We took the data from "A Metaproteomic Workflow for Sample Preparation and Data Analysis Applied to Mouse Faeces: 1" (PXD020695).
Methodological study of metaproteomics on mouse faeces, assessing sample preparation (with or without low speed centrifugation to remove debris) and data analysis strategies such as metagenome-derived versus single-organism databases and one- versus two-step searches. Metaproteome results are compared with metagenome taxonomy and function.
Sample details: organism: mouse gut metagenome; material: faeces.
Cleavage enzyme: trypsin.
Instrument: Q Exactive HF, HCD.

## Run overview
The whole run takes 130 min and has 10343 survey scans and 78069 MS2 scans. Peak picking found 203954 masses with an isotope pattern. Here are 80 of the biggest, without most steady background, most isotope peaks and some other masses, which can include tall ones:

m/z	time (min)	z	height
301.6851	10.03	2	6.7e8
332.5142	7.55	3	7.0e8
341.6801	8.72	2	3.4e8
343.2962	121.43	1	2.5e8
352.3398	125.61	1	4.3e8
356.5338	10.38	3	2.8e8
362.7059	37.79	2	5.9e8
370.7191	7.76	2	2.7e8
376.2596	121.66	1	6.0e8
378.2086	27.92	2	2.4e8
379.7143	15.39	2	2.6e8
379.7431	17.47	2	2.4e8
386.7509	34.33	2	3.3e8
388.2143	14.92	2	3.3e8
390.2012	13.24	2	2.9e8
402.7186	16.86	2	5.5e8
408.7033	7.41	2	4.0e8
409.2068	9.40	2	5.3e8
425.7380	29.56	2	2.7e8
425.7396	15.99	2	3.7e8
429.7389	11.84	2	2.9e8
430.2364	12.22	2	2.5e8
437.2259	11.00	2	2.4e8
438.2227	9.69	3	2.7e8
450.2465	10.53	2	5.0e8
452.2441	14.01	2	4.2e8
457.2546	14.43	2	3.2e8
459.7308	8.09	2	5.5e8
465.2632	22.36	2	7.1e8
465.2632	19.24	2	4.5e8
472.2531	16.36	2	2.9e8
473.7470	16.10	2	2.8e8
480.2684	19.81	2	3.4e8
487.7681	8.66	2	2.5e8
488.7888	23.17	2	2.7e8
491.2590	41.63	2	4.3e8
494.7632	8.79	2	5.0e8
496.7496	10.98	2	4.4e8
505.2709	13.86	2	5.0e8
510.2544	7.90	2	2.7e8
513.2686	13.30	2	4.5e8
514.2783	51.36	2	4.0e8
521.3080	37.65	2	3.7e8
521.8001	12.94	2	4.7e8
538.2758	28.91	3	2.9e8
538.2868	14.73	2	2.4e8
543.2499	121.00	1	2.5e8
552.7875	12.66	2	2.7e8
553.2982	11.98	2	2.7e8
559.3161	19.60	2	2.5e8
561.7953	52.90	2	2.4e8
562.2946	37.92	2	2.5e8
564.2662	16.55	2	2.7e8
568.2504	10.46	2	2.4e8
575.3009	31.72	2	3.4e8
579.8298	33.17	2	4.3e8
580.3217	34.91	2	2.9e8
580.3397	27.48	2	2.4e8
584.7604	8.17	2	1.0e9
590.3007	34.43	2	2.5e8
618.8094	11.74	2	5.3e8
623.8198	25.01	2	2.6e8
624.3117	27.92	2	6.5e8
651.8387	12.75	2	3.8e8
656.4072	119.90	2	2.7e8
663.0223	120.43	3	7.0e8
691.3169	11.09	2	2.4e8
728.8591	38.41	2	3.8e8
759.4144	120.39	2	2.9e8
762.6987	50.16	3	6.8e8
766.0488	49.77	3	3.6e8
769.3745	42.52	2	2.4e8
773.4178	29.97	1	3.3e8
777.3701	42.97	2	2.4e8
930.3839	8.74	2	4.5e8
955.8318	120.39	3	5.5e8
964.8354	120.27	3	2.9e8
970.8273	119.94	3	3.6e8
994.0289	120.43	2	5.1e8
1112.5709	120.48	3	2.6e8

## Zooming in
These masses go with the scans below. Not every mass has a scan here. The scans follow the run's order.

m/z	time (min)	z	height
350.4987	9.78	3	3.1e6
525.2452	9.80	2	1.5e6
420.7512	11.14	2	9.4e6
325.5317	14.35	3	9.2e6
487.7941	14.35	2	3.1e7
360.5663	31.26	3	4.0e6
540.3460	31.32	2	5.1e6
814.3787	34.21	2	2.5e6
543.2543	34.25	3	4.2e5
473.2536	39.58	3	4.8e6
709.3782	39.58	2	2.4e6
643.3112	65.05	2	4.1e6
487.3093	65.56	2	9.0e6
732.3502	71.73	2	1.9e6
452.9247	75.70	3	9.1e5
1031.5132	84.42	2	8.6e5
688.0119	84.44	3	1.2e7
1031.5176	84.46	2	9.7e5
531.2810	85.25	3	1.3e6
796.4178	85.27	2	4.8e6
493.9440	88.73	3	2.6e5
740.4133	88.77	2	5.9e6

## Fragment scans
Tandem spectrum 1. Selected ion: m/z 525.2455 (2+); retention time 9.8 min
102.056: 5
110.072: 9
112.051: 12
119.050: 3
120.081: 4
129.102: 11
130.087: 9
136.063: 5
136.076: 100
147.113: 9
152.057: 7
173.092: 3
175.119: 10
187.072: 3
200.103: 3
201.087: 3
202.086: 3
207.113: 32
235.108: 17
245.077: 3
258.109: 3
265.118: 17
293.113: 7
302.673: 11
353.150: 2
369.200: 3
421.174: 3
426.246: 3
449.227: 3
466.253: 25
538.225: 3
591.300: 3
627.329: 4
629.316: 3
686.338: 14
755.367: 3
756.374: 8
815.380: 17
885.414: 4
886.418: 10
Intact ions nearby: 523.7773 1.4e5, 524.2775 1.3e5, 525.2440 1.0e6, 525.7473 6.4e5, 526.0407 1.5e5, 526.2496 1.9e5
Peak annotations: {"102.056": "E immonium", "110.072": "H immonium", "136.076": "Y immonium", "173.092": "AE-CO internal", "175.119": "y1", "187.072": "EG internal", "201.087": "AE internal", "207.113": "a2", "235.108": "b2", "258.109": "AEG internal", "369.200": "y3", "421.174": "b4", "449.227": "y4-NH3", "466.253": "y4", "629.316": "y5", "686.338": "y6", "815.380": "y7", "886.418": "y8"}
Top hit: YAEGYPGHR [firm]

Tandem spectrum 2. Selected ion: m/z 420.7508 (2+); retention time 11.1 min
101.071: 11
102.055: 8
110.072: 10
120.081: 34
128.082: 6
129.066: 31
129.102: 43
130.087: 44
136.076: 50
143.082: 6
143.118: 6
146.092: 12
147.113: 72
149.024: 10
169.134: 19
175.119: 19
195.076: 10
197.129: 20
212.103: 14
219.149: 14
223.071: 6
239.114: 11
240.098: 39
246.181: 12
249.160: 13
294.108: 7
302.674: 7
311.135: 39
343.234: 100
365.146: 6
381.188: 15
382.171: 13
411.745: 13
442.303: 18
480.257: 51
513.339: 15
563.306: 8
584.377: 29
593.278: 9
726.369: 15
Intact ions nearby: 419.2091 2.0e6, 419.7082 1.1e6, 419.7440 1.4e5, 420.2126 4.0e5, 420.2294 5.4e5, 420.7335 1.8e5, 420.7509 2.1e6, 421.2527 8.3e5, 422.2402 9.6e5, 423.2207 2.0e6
Peak annotations: {"101.071": "a1", "129.102": "y1-H2O", "130.087": "y1-NH3", "143.082": "AA internal", "147.113": "y1", "169.134": "VP-CO internal", "197.129": "VP internal", "239.114": "b2-H2O", "240.098": "b2-NH3", "246.181": "y2", "311.135": "b3-NH3", "343.234": "y3", "381.188": "b4-H2O", "382.171": "b4-NH3", "411.745": "parent-H2O++", "442.303": "y4", "480.257": "b5-H2O", "513.339": "y5", "584.377": "y6"}
Top hit: QQAAVPVK [firm]

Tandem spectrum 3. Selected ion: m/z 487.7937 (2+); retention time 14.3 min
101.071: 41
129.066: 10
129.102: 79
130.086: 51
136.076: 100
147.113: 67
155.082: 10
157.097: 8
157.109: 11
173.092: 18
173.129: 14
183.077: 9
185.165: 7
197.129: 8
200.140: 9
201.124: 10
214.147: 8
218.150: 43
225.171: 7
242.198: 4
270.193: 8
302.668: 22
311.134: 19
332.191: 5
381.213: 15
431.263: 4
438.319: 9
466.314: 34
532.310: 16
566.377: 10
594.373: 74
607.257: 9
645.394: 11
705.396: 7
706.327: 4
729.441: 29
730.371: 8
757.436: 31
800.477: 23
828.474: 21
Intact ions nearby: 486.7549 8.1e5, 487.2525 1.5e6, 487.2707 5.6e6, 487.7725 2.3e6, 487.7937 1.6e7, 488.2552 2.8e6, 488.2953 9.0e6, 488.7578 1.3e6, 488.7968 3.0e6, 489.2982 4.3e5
Peak annotations: {"101.071": "Q immonium", "129.102": "y1-H2O", "130.086": "y1-NH3", "136.076": "Y immonium", "147.113": "y1", "197.129": "PV internal", "200.140": "y2-H2O", "201.124": "y2-NH3", "218.150": "y2", "242.198": "a2", "270.193": "b2", "381.213": "y3", "438.319": "a4", "466.314": "b4", "566.377": "a5", "594.373": "b5", "705.396": "y6", "729.441": "a6", "757.436": "b6", "800.477": "a7", "828.474": "b7"}
Top hit: RLPVQYAK [firm]

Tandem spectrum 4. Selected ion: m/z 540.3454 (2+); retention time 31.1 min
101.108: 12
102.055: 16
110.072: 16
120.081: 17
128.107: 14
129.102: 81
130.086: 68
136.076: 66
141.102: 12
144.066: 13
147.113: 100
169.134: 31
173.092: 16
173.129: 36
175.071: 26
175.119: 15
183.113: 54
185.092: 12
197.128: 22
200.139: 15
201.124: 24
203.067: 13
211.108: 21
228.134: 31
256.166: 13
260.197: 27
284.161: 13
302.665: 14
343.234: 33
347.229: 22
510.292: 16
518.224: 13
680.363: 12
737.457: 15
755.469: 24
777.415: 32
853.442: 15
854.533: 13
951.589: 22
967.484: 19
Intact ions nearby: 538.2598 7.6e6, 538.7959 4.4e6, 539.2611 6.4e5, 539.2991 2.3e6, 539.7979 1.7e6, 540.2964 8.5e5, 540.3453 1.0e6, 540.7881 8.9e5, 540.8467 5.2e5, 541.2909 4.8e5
Peak annotations: {"101.108": "a1", "102.055": "E immonium", "129.102": "y1-H2O", "130.086": "y1-NH3", "147.113": "y1", "343.234": "y3", "510.292": "PVAIE internal", "737.457": "b7", "755.469": "y7", "854.533": "y8", "951.589": "y9"}
Top hit: KPVAIEVPVK [firm]

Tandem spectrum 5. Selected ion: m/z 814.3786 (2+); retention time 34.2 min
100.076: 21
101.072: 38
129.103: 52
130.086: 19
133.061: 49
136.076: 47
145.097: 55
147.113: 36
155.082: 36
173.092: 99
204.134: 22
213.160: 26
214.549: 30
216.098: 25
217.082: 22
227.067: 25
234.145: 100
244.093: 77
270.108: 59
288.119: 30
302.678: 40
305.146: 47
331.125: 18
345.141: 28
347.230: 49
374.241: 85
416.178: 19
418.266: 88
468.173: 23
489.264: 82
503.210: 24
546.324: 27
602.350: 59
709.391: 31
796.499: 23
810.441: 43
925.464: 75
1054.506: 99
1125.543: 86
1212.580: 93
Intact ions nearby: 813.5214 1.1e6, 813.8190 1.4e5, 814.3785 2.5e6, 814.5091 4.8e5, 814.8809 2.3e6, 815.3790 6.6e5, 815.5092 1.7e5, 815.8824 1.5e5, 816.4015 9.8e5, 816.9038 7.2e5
Peak annotations: {"101.072": "Q immonium", "129.103": "y1-H2O", "130.086": "y1-NH3", "136.076": "Y immonium", "145.097": "a2", "147.113": "y1", "155.082": "b2-H2O", "173.092": "b2", "216.098": "QS internal", "217.082": "TD internal", "234.145": "y2", "244.093": "DQ internal", "270.108": "b3-H2O", "288.119": "b3", "331.125": "DQS internal", "345.141": "TDQ internal", "347.230": "y3", "416.178": "b4", "418.266": "y4", "503.210": "b5", "546.324": "y5", "709.391": "y6", "810.441": "y7", "925.464": "y8", "1054.506": "y9", "1125.543": "y10", "1212.580": "y11"}
Top hit: ATDQSAEDTYQALSK [firm]

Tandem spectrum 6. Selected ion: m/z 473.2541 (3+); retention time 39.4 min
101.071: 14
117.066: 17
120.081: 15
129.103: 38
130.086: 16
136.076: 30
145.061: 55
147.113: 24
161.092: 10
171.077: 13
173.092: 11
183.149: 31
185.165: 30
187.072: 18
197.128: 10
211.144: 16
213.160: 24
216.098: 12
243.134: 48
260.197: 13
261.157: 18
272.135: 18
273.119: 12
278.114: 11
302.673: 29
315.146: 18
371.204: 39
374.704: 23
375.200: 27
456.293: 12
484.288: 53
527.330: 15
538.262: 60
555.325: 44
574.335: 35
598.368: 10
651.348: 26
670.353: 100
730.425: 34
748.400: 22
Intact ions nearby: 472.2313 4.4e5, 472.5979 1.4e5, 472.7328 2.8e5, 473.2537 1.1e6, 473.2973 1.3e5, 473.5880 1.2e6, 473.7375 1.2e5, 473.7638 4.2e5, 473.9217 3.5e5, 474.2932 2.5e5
Peak annotations: {"129.103": "y1-H2O", "130.086": "y1-NH3", "136.076": "Y immonium", "147.113": "y1", "183.149": "PI-CO internal", "185.165": "VL-CO internal", "187.072": "AD internal", "211.144": "PI internal", "213.160": "VL internal", "261.157": "y2", "272.135": "b2", "278.114": "YN internal", "371.204": "b3", "374.704": "y6++", "375.200": "y3", "456.293": "a4", "484.288": "b4", "527.330": "a5", "538.262": "y4", "555.325": "b5", "651.348": "y5", "670.353": "b6", "748.400": "y6"}
Top hit: RDVLADPIYNNK [firm]

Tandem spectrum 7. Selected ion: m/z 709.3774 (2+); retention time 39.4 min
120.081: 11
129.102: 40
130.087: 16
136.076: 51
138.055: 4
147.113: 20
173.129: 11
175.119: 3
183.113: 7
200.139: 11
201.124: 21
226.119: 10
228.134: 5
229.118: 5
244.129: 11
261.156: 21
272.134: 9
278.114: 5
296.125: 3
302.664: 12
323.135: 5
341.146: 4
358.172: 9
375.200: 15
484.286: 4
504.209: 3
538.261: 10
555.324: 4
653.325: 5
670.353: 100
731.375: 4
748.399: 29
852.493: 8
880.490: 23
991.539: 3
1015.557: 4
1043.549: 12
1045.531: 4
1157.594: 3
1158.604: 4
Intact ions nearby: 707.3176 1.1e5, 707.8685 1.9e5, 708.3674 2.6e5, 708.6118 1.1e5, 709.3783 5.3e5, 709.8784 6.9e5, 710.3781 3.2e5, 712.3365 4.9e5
Same neutral mass as scan 6, at another charge and at about the same time. Recurring here: scan 6's b4, b5, b6, y1, y2, y3, y4 and y6.
Peak annotations: {"129.102": "y1-H2O", "130.087": "y1-NH3", "136.076": "Y immonium", "147.113": "y1", "244.129": "y2-NH3", "261.156": "y2", "272.134": "b2", "278.114": "YN internal", "358.172": "y3-NH3", "375.200": "y3", "484.286": "b4", "538.261": "y4", "555.324": "b5", "653.325": "b6-NH3", "670.353": "b6", "731.375": "y6-NH3", "748.399": "y6", "852.493": "a8", "880.490": "b8", "1015.557": "a9", "1043.549": "b9", "1157.594": "b10", "1158.604": "b10 isotope"}
Top hit: RDVLADPIYNNK [firm]

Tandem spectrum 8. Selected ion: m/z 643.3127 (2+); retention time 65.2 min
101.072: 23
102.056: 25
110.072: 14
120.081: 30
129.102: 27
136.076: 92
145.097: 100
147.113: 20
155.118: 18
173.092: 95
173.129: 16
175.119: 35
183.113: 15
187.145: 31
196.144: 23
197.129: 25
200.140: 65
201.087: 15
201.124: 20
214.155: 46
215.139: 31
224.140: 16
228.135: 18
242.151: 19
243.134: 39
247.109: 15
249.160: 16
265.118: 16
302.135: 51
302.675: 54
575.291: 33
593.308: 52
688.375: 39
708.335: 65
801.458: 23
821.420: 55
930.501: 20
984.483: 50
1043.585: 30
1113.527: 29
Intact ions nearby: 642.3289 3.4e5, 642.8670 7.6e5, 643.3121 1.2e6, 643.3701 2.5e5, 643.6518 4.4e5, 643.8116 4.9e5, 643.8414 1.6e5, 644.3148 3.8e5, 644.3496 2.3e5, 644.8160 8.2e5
Peak annotations: {"102.056": "E immonium", "136.076": "Y immonium", "145.097": "a2", "173.092": "b2", "173.129": "SI-CO internal", "175.119": "y1", "183.113": "SI-H2O internal", "201.087": "AE internal", "201.124": "SI internal", "302.135": "b3", "593.308": "y5", "708.335": "y6", "821.420": "y7", "984.483": "y8", "1113.527": "y9"}
Top hit: TAEYLDSIMSR [firm]

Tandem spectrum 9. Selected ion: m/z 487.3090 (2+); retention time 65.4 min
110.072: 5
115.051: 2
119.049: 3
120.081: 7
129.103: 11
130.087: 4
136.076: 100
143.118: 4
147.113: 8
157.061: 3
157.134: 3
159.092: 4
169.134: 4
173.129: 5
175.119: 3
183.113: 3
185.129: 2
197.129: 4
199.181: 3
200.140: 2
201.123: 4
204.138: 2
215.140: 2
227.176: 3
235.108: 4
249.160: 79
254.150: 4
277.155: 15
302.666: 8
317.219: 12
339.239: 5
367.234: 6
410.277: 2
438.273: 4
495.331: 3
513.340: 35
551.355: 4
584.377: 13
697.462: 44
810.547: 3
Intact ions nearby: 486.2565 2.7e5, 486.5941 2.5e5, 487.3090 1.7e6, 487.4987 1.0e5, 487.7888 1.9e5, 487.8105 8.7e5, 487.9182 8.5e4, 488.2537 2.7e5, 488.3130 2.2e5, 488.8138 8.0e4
Peak annotations: {"129.103": "y1-H2O", "130.087": "y1-NH3", "136.076": "Y immonium", "147.113": "y1", "157.134": "IA-CO internal", "169.134": "PV-CO internal", "185.129": "IA internal", "197.129": "PV internal", "199.181": "II-CO internal", "227.176": "II internal", "249.160": "a2", "254.150": "PVG internal", "277.155": "b2", "317.219": "y3", "367.234": "PVGL internal", "513.340": "y5", "584.377": "y6", "697.462": "y7", "810.547": "y8"}
Top hit: YIIAPVGLK [firm]

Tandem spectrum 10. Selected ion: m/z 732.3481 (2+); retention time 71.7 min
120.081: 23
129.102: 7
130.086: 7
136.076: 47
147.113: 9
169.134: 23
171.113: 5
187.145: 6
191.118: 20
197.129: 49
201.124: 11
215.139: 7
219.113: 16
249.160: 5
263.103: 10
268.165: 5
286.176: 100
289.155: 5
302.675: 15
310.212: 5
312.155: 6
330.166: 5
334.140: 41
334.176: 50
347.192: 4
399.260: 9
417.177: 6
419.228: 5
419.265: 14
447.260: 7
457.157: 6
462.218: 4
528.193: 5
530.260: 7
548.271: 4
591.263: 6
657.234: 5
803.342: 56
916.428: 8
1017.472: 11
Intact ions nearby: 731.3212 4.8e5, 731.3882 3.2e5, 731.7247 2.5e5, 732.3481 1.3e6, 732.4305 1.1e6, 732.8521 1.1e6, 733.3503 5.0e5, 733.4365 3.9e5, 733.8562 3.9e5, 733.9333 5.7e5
Peak annotations: {"120.081": "F immonium", "129.102": "y1-H2O", "130.086": "y1-NH3", "147.113": "y1", "330.166": "y3-NH3", "334.140": "b3", "347.192": "y3", "419.228": "FGIT internal", "457.157": "PDDQ[+0.9840] internal", "528.193": "PDDQ[+0.9840]A internal", "530.260": "b5-H2O", "548.271": "b5", "591.263": "y5", "657.234": "PDDQ[+0.9840]AE internal", "803.342": "y7", "916.428": "y8", "1017.472": "y9"}
Top hit: EFGITIPDDQ[+0.9840]AEK [good]

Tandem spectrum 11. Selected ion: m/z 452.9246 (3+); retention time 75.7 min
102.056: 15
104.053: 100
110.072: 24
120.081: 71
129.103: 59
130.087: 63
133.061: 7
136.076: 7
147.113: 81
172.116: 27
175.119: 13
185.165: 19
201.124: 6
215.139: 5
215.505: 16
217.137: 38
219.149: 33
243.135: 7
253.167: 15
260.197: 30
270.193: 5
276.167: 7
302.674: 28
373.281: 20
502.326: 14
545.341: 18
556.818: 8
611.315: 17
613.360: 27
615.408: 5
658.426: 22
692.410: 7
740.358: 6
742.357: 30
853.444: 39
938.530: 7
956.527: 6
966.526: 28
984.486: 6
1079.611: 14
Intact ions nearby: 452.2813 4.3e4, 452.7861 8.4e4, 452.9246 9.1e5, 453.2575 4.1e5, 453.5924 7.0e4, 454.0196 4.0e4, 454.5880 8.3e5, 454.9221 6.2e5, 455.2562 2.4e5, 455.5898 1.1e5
Peak annotations: {"102.056": "E immonium", "104.053": "M immonium", "129.103": "y1-H2O", "130.087": "y1-NH3", "147.113": "y1", "201.124": "b3++", "215.139": "LE-CO internal", "217.137": "a2", "243.135": "LE internal", "260.197": "y2", "270.193": "LR internal", "373.281": "y3", "502.326": "y4", "556.818": "y9++", "613.360": "y10++", "615.408": "y5", "742.357": "b6", "938.530": "y8-H2O", "956.527": "y8", "984.486": "b8"}
Top hit: MLRPEDLELLK [firm]

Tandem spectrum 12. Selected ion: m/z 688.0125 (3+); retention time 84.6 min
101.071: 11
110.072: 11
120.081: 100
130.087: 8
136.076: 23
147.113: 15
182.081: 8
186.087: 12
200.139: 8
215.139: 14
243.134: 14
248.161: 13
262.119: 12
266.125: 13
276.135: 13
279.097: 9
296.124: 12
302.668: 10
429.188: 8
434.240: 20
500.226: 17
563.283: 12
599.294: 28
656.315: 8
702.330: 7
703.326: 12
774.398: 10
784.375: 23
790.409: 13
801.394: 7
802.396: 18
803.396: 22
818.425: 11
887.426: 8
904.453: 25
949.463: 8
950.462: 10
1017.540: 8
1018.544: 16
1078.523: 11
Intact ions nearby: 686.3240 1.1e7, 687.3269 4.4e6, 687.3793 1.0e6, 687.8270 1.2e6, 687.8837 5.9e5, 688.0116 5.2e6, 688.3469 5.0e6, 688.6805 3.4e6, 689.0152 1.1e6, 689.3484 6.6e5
Peak annotations: {"101.071": "a2", "110.072": "H immonium", "120.081": "F immonium", "130.087": "y1-NH3", "136.076": "Y immonium", "147.113": "y1", "186.087": "GQ internal", "215.139": "LE-CO internal", "243.134": "LE internal", "248.161": "y2", "262.119": "FN internal", "266.125": "b3", "276.135": "QF internal", "429.188": "b4", "434.240": "y3", "500.226": "b5", "563.283": "y4", "599.294": "b6", "656.315": "b7", "784.375": "b8", "790.409": "y6", "887.426": "y7-NH3", "904.453": "y7", "1017.540": "y8"}
Top hit: AGHYAVGQFNINNLEWTK [firm]

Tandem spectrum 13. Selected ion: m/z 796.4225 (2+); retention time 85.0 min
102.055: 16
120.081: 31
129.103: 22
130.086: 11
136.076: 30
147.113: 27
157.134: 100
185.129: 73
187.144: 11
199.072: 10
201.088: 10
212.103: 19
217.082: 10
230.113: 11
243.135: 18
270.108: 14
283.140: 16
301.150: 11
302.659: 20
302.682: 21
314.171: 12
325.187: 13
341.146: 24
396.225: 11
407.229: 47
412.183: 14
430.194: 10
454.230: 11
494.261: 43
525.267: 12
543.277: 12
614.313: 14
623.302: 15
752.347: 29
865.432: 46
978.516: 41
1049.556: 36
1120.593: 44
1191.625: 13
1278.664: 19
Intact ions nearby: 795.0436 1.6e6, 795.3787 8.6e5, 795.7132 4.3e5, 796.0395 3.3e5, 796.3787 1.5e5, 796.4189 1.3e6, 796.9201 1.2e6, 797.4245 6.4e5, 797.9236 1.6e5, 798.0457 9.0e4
Peak annotations: {"102.055": "E immonium", "129.103": "y1-H2O", "130.086": "y1-NH3", "136.076": "Y immonium", "147.113": "y1", "157.134": "a2", "185.129": "b2", "199.072": "ES-H2O internal", "212.103": "SAA-H2O internal", "217.082": "ES internal", "230.113": "SAA internal", "243.135": "LE internal", "301.150": "SAAA internal", "314.171": "b3", "407.229": "y3", "454.230": "b5-H2O", "494.261": "y4", "525.267": "b6-H2O", "543.277": "b6", "614.313": "b7", "623.302": "y5", "752.347": "y6", "865.432": "y7", "978.516": "y8", "1049.556": "y9", "1120.593": "y10", "1191.625": "y11", "1278.664": "y12"}
Top hit: ALESAAAILEESPYK [good]

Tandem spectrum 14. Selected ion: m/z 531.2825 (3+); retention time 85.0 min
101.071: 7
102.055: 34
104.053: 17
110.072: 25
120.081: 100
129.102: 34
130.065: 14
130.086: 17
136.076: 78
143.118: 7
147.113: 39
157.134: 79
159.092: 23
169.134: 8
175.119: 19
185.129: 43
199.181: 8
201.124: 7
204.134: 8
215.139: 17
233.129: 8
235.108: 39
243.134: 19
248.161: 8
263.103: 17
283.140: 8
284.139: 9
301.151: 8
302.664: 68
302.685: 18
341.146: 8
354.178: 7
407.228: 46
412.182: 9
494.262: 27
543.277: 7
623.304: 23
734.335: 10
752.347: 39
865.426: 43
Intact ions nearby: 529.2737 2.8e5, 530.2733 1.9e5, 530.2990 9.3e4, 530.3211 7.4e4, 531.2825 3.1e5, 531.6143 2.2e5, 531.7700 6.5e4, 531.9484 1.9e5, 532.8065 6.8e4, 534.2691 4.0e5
The same neutral mass as scan 13, at another charge and at about the same time. Recurring here: scan 13's b2, b6, y1, y3, y4, y5, y6 and y7.
Peak annotations: {"102.055": "E immonium", "129.102": "y1-H2O", "130.086": "y1-NH3", "136.076": "Y immonium", "147.113": "y1", "157.134": "a2", "185.129": "b2", "215.139": "LE-CO internal", "243.134": "LE internal", "301.151": "SAAA internal", "407.228": "y3", "494.262": "y4", "543.277": "b6", "623.304": "y5", "734.335": "y6-H2O", "752.347": "y6", "865.426": "y7"}
Top hit: ALESAAAILEESPYK [firm]

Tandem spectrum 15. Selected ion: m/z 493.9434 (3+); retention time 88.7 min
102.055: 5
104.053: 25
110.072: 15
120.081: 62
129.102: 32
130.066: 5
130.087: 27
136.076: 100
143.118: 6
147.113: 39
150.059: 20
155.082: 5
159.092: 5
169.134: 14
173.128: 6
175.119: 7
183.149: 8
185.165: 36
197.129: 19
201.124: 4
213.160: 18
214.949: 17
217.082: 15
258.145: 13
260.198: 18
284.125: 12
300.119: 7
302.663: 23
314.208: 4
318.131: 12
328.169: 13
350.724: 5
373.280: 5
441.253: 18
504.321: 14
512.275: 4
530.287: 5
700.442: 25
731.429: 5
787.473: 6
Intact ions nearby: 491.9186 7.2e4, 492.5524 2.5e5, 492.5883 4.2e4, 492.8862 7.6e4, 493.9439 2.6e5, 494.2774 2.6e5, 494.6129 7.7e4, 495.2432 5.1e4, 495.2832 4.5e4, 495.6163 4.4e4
Peak annotations: {"104.053": "M immonium", "129.102": "y1-H2O", "130.087": "y1-NH3", "136.076": "Y immonium", "147.113": "y1", "169.134": "PV-CO internal", "173.128": "VT-CO internal", "185.165": "a2", "197.129": "PV internal", "201.124": "VT internal", "213.160": "b2", "217.082": "TD internal", "260.198": "y2", "300.119": "TDT-H2O internal", "314.208": "b3", "318.131": "TDT internal", "328.169": "PVM internal", "350.724": "y6++", "373.280": "y3", "441.253": "PVML internal", "504.321": "y4", "512.275": "b5-H2O", "530.287": "b5", "700.442": "y6", "787.473": "y7"}
Top hit: LVTDTYSPVMLIK [firm]

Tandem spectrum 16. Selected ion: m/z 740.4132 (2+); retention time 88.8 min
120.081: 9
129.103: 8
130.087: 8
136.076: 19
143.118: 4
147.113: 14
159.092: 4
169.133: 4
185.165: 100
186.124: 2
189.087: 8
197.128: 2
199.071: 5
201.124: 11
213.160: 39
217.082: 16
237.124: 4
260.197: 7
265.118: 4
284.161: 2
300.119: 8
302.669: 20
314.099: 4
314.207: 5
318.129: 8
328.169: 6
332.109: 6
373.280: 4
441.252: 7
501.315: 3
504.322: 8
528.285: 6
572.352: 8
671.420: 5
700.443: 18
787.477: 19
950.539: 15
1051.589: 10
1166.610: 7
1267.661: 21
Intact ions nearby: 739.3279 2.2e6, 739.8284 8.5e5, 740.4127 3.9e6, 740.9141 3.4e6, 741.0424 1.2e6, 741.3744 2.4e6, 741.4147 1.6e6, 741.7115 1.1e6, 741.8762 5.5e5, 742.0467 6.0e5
Same neutral mass as scan 15, in a different charge state and at about the same time. Shared peaks include that scan's b2, b3, y1, y2, y3, y4, y6 and y7.
Peak annotations: {"129.103": "y1-H2O", "130.087": "y1-NH3", "136.076": "Y immonium", "147.113": "y1", "169.133": "PV-CO internal", "185.165": "a2", "189.087": "TD-CO internal", "197.128": "PV internal", "199.071": "TD-H2O internal", "201.124": "VT internal", "213.160": "b2", "217.082": "TD internal", "237.124": "TY-CO internal", "260.197": "y2", "265.118": "TY internal", "284.161": "SPV internal", "300.119": "TDT-H2O internal", "314.207": "b3", "318.129": "TDT internal", "328.169": "PVM internal", "373.280": "y3", "441.252": "PVML internal", "504.322": "y4", "700.443": "y6", "787.477": "y7", "950.539": "y8", "1051.589": "y9", "1166.610": "y10", "1267.661": "y11"}
Top hit: LVTDTYSPVMLIK [firm]

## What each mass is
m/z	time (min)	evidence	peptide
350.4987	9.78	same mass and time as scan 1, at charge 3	YAEGYPGHR
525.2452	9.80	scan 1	YAEGYPGHR
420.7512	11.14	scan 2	QQAAVPVK
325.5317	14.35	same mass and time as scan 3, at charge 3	RLPVQYAK
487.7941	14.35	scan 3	RLPVQYAK
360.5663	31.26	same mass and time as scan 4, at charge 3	KPVAIEVPVK
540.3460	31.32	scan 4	KPVAIEVPVK
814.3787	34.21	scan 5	ATDQSAEDTYQALSK
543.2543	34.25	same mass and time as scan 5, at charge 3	ATDQSAEDTYQALSK
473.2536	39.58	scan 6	RDVLADPIYNNK
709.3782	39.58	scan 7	RDVLADPIYNNK
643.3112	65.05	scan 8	TAEYLDSIMSR
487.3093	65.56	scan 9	YIIAPVGLK
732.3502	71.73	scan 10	EFGITIPDDQ[+0.9840]AEK
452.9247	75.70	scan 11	MLRPEDLELLK
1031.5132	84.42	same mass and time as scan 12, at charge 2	AGHYAVGQFNINNLEWTK
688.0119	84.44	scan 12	AGHYAVGQFNINNLEWTK
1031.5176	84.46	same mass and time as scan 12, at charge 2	AGHYAVGQFNINNLEWTK
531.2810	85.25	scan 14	ALESAAAILEESPYK
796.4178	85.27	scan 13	ALESAAAILEESPYK
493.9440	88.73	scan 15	LVTDTYSPVMLIK
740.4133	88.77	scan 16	LVTDTYSPVMLIK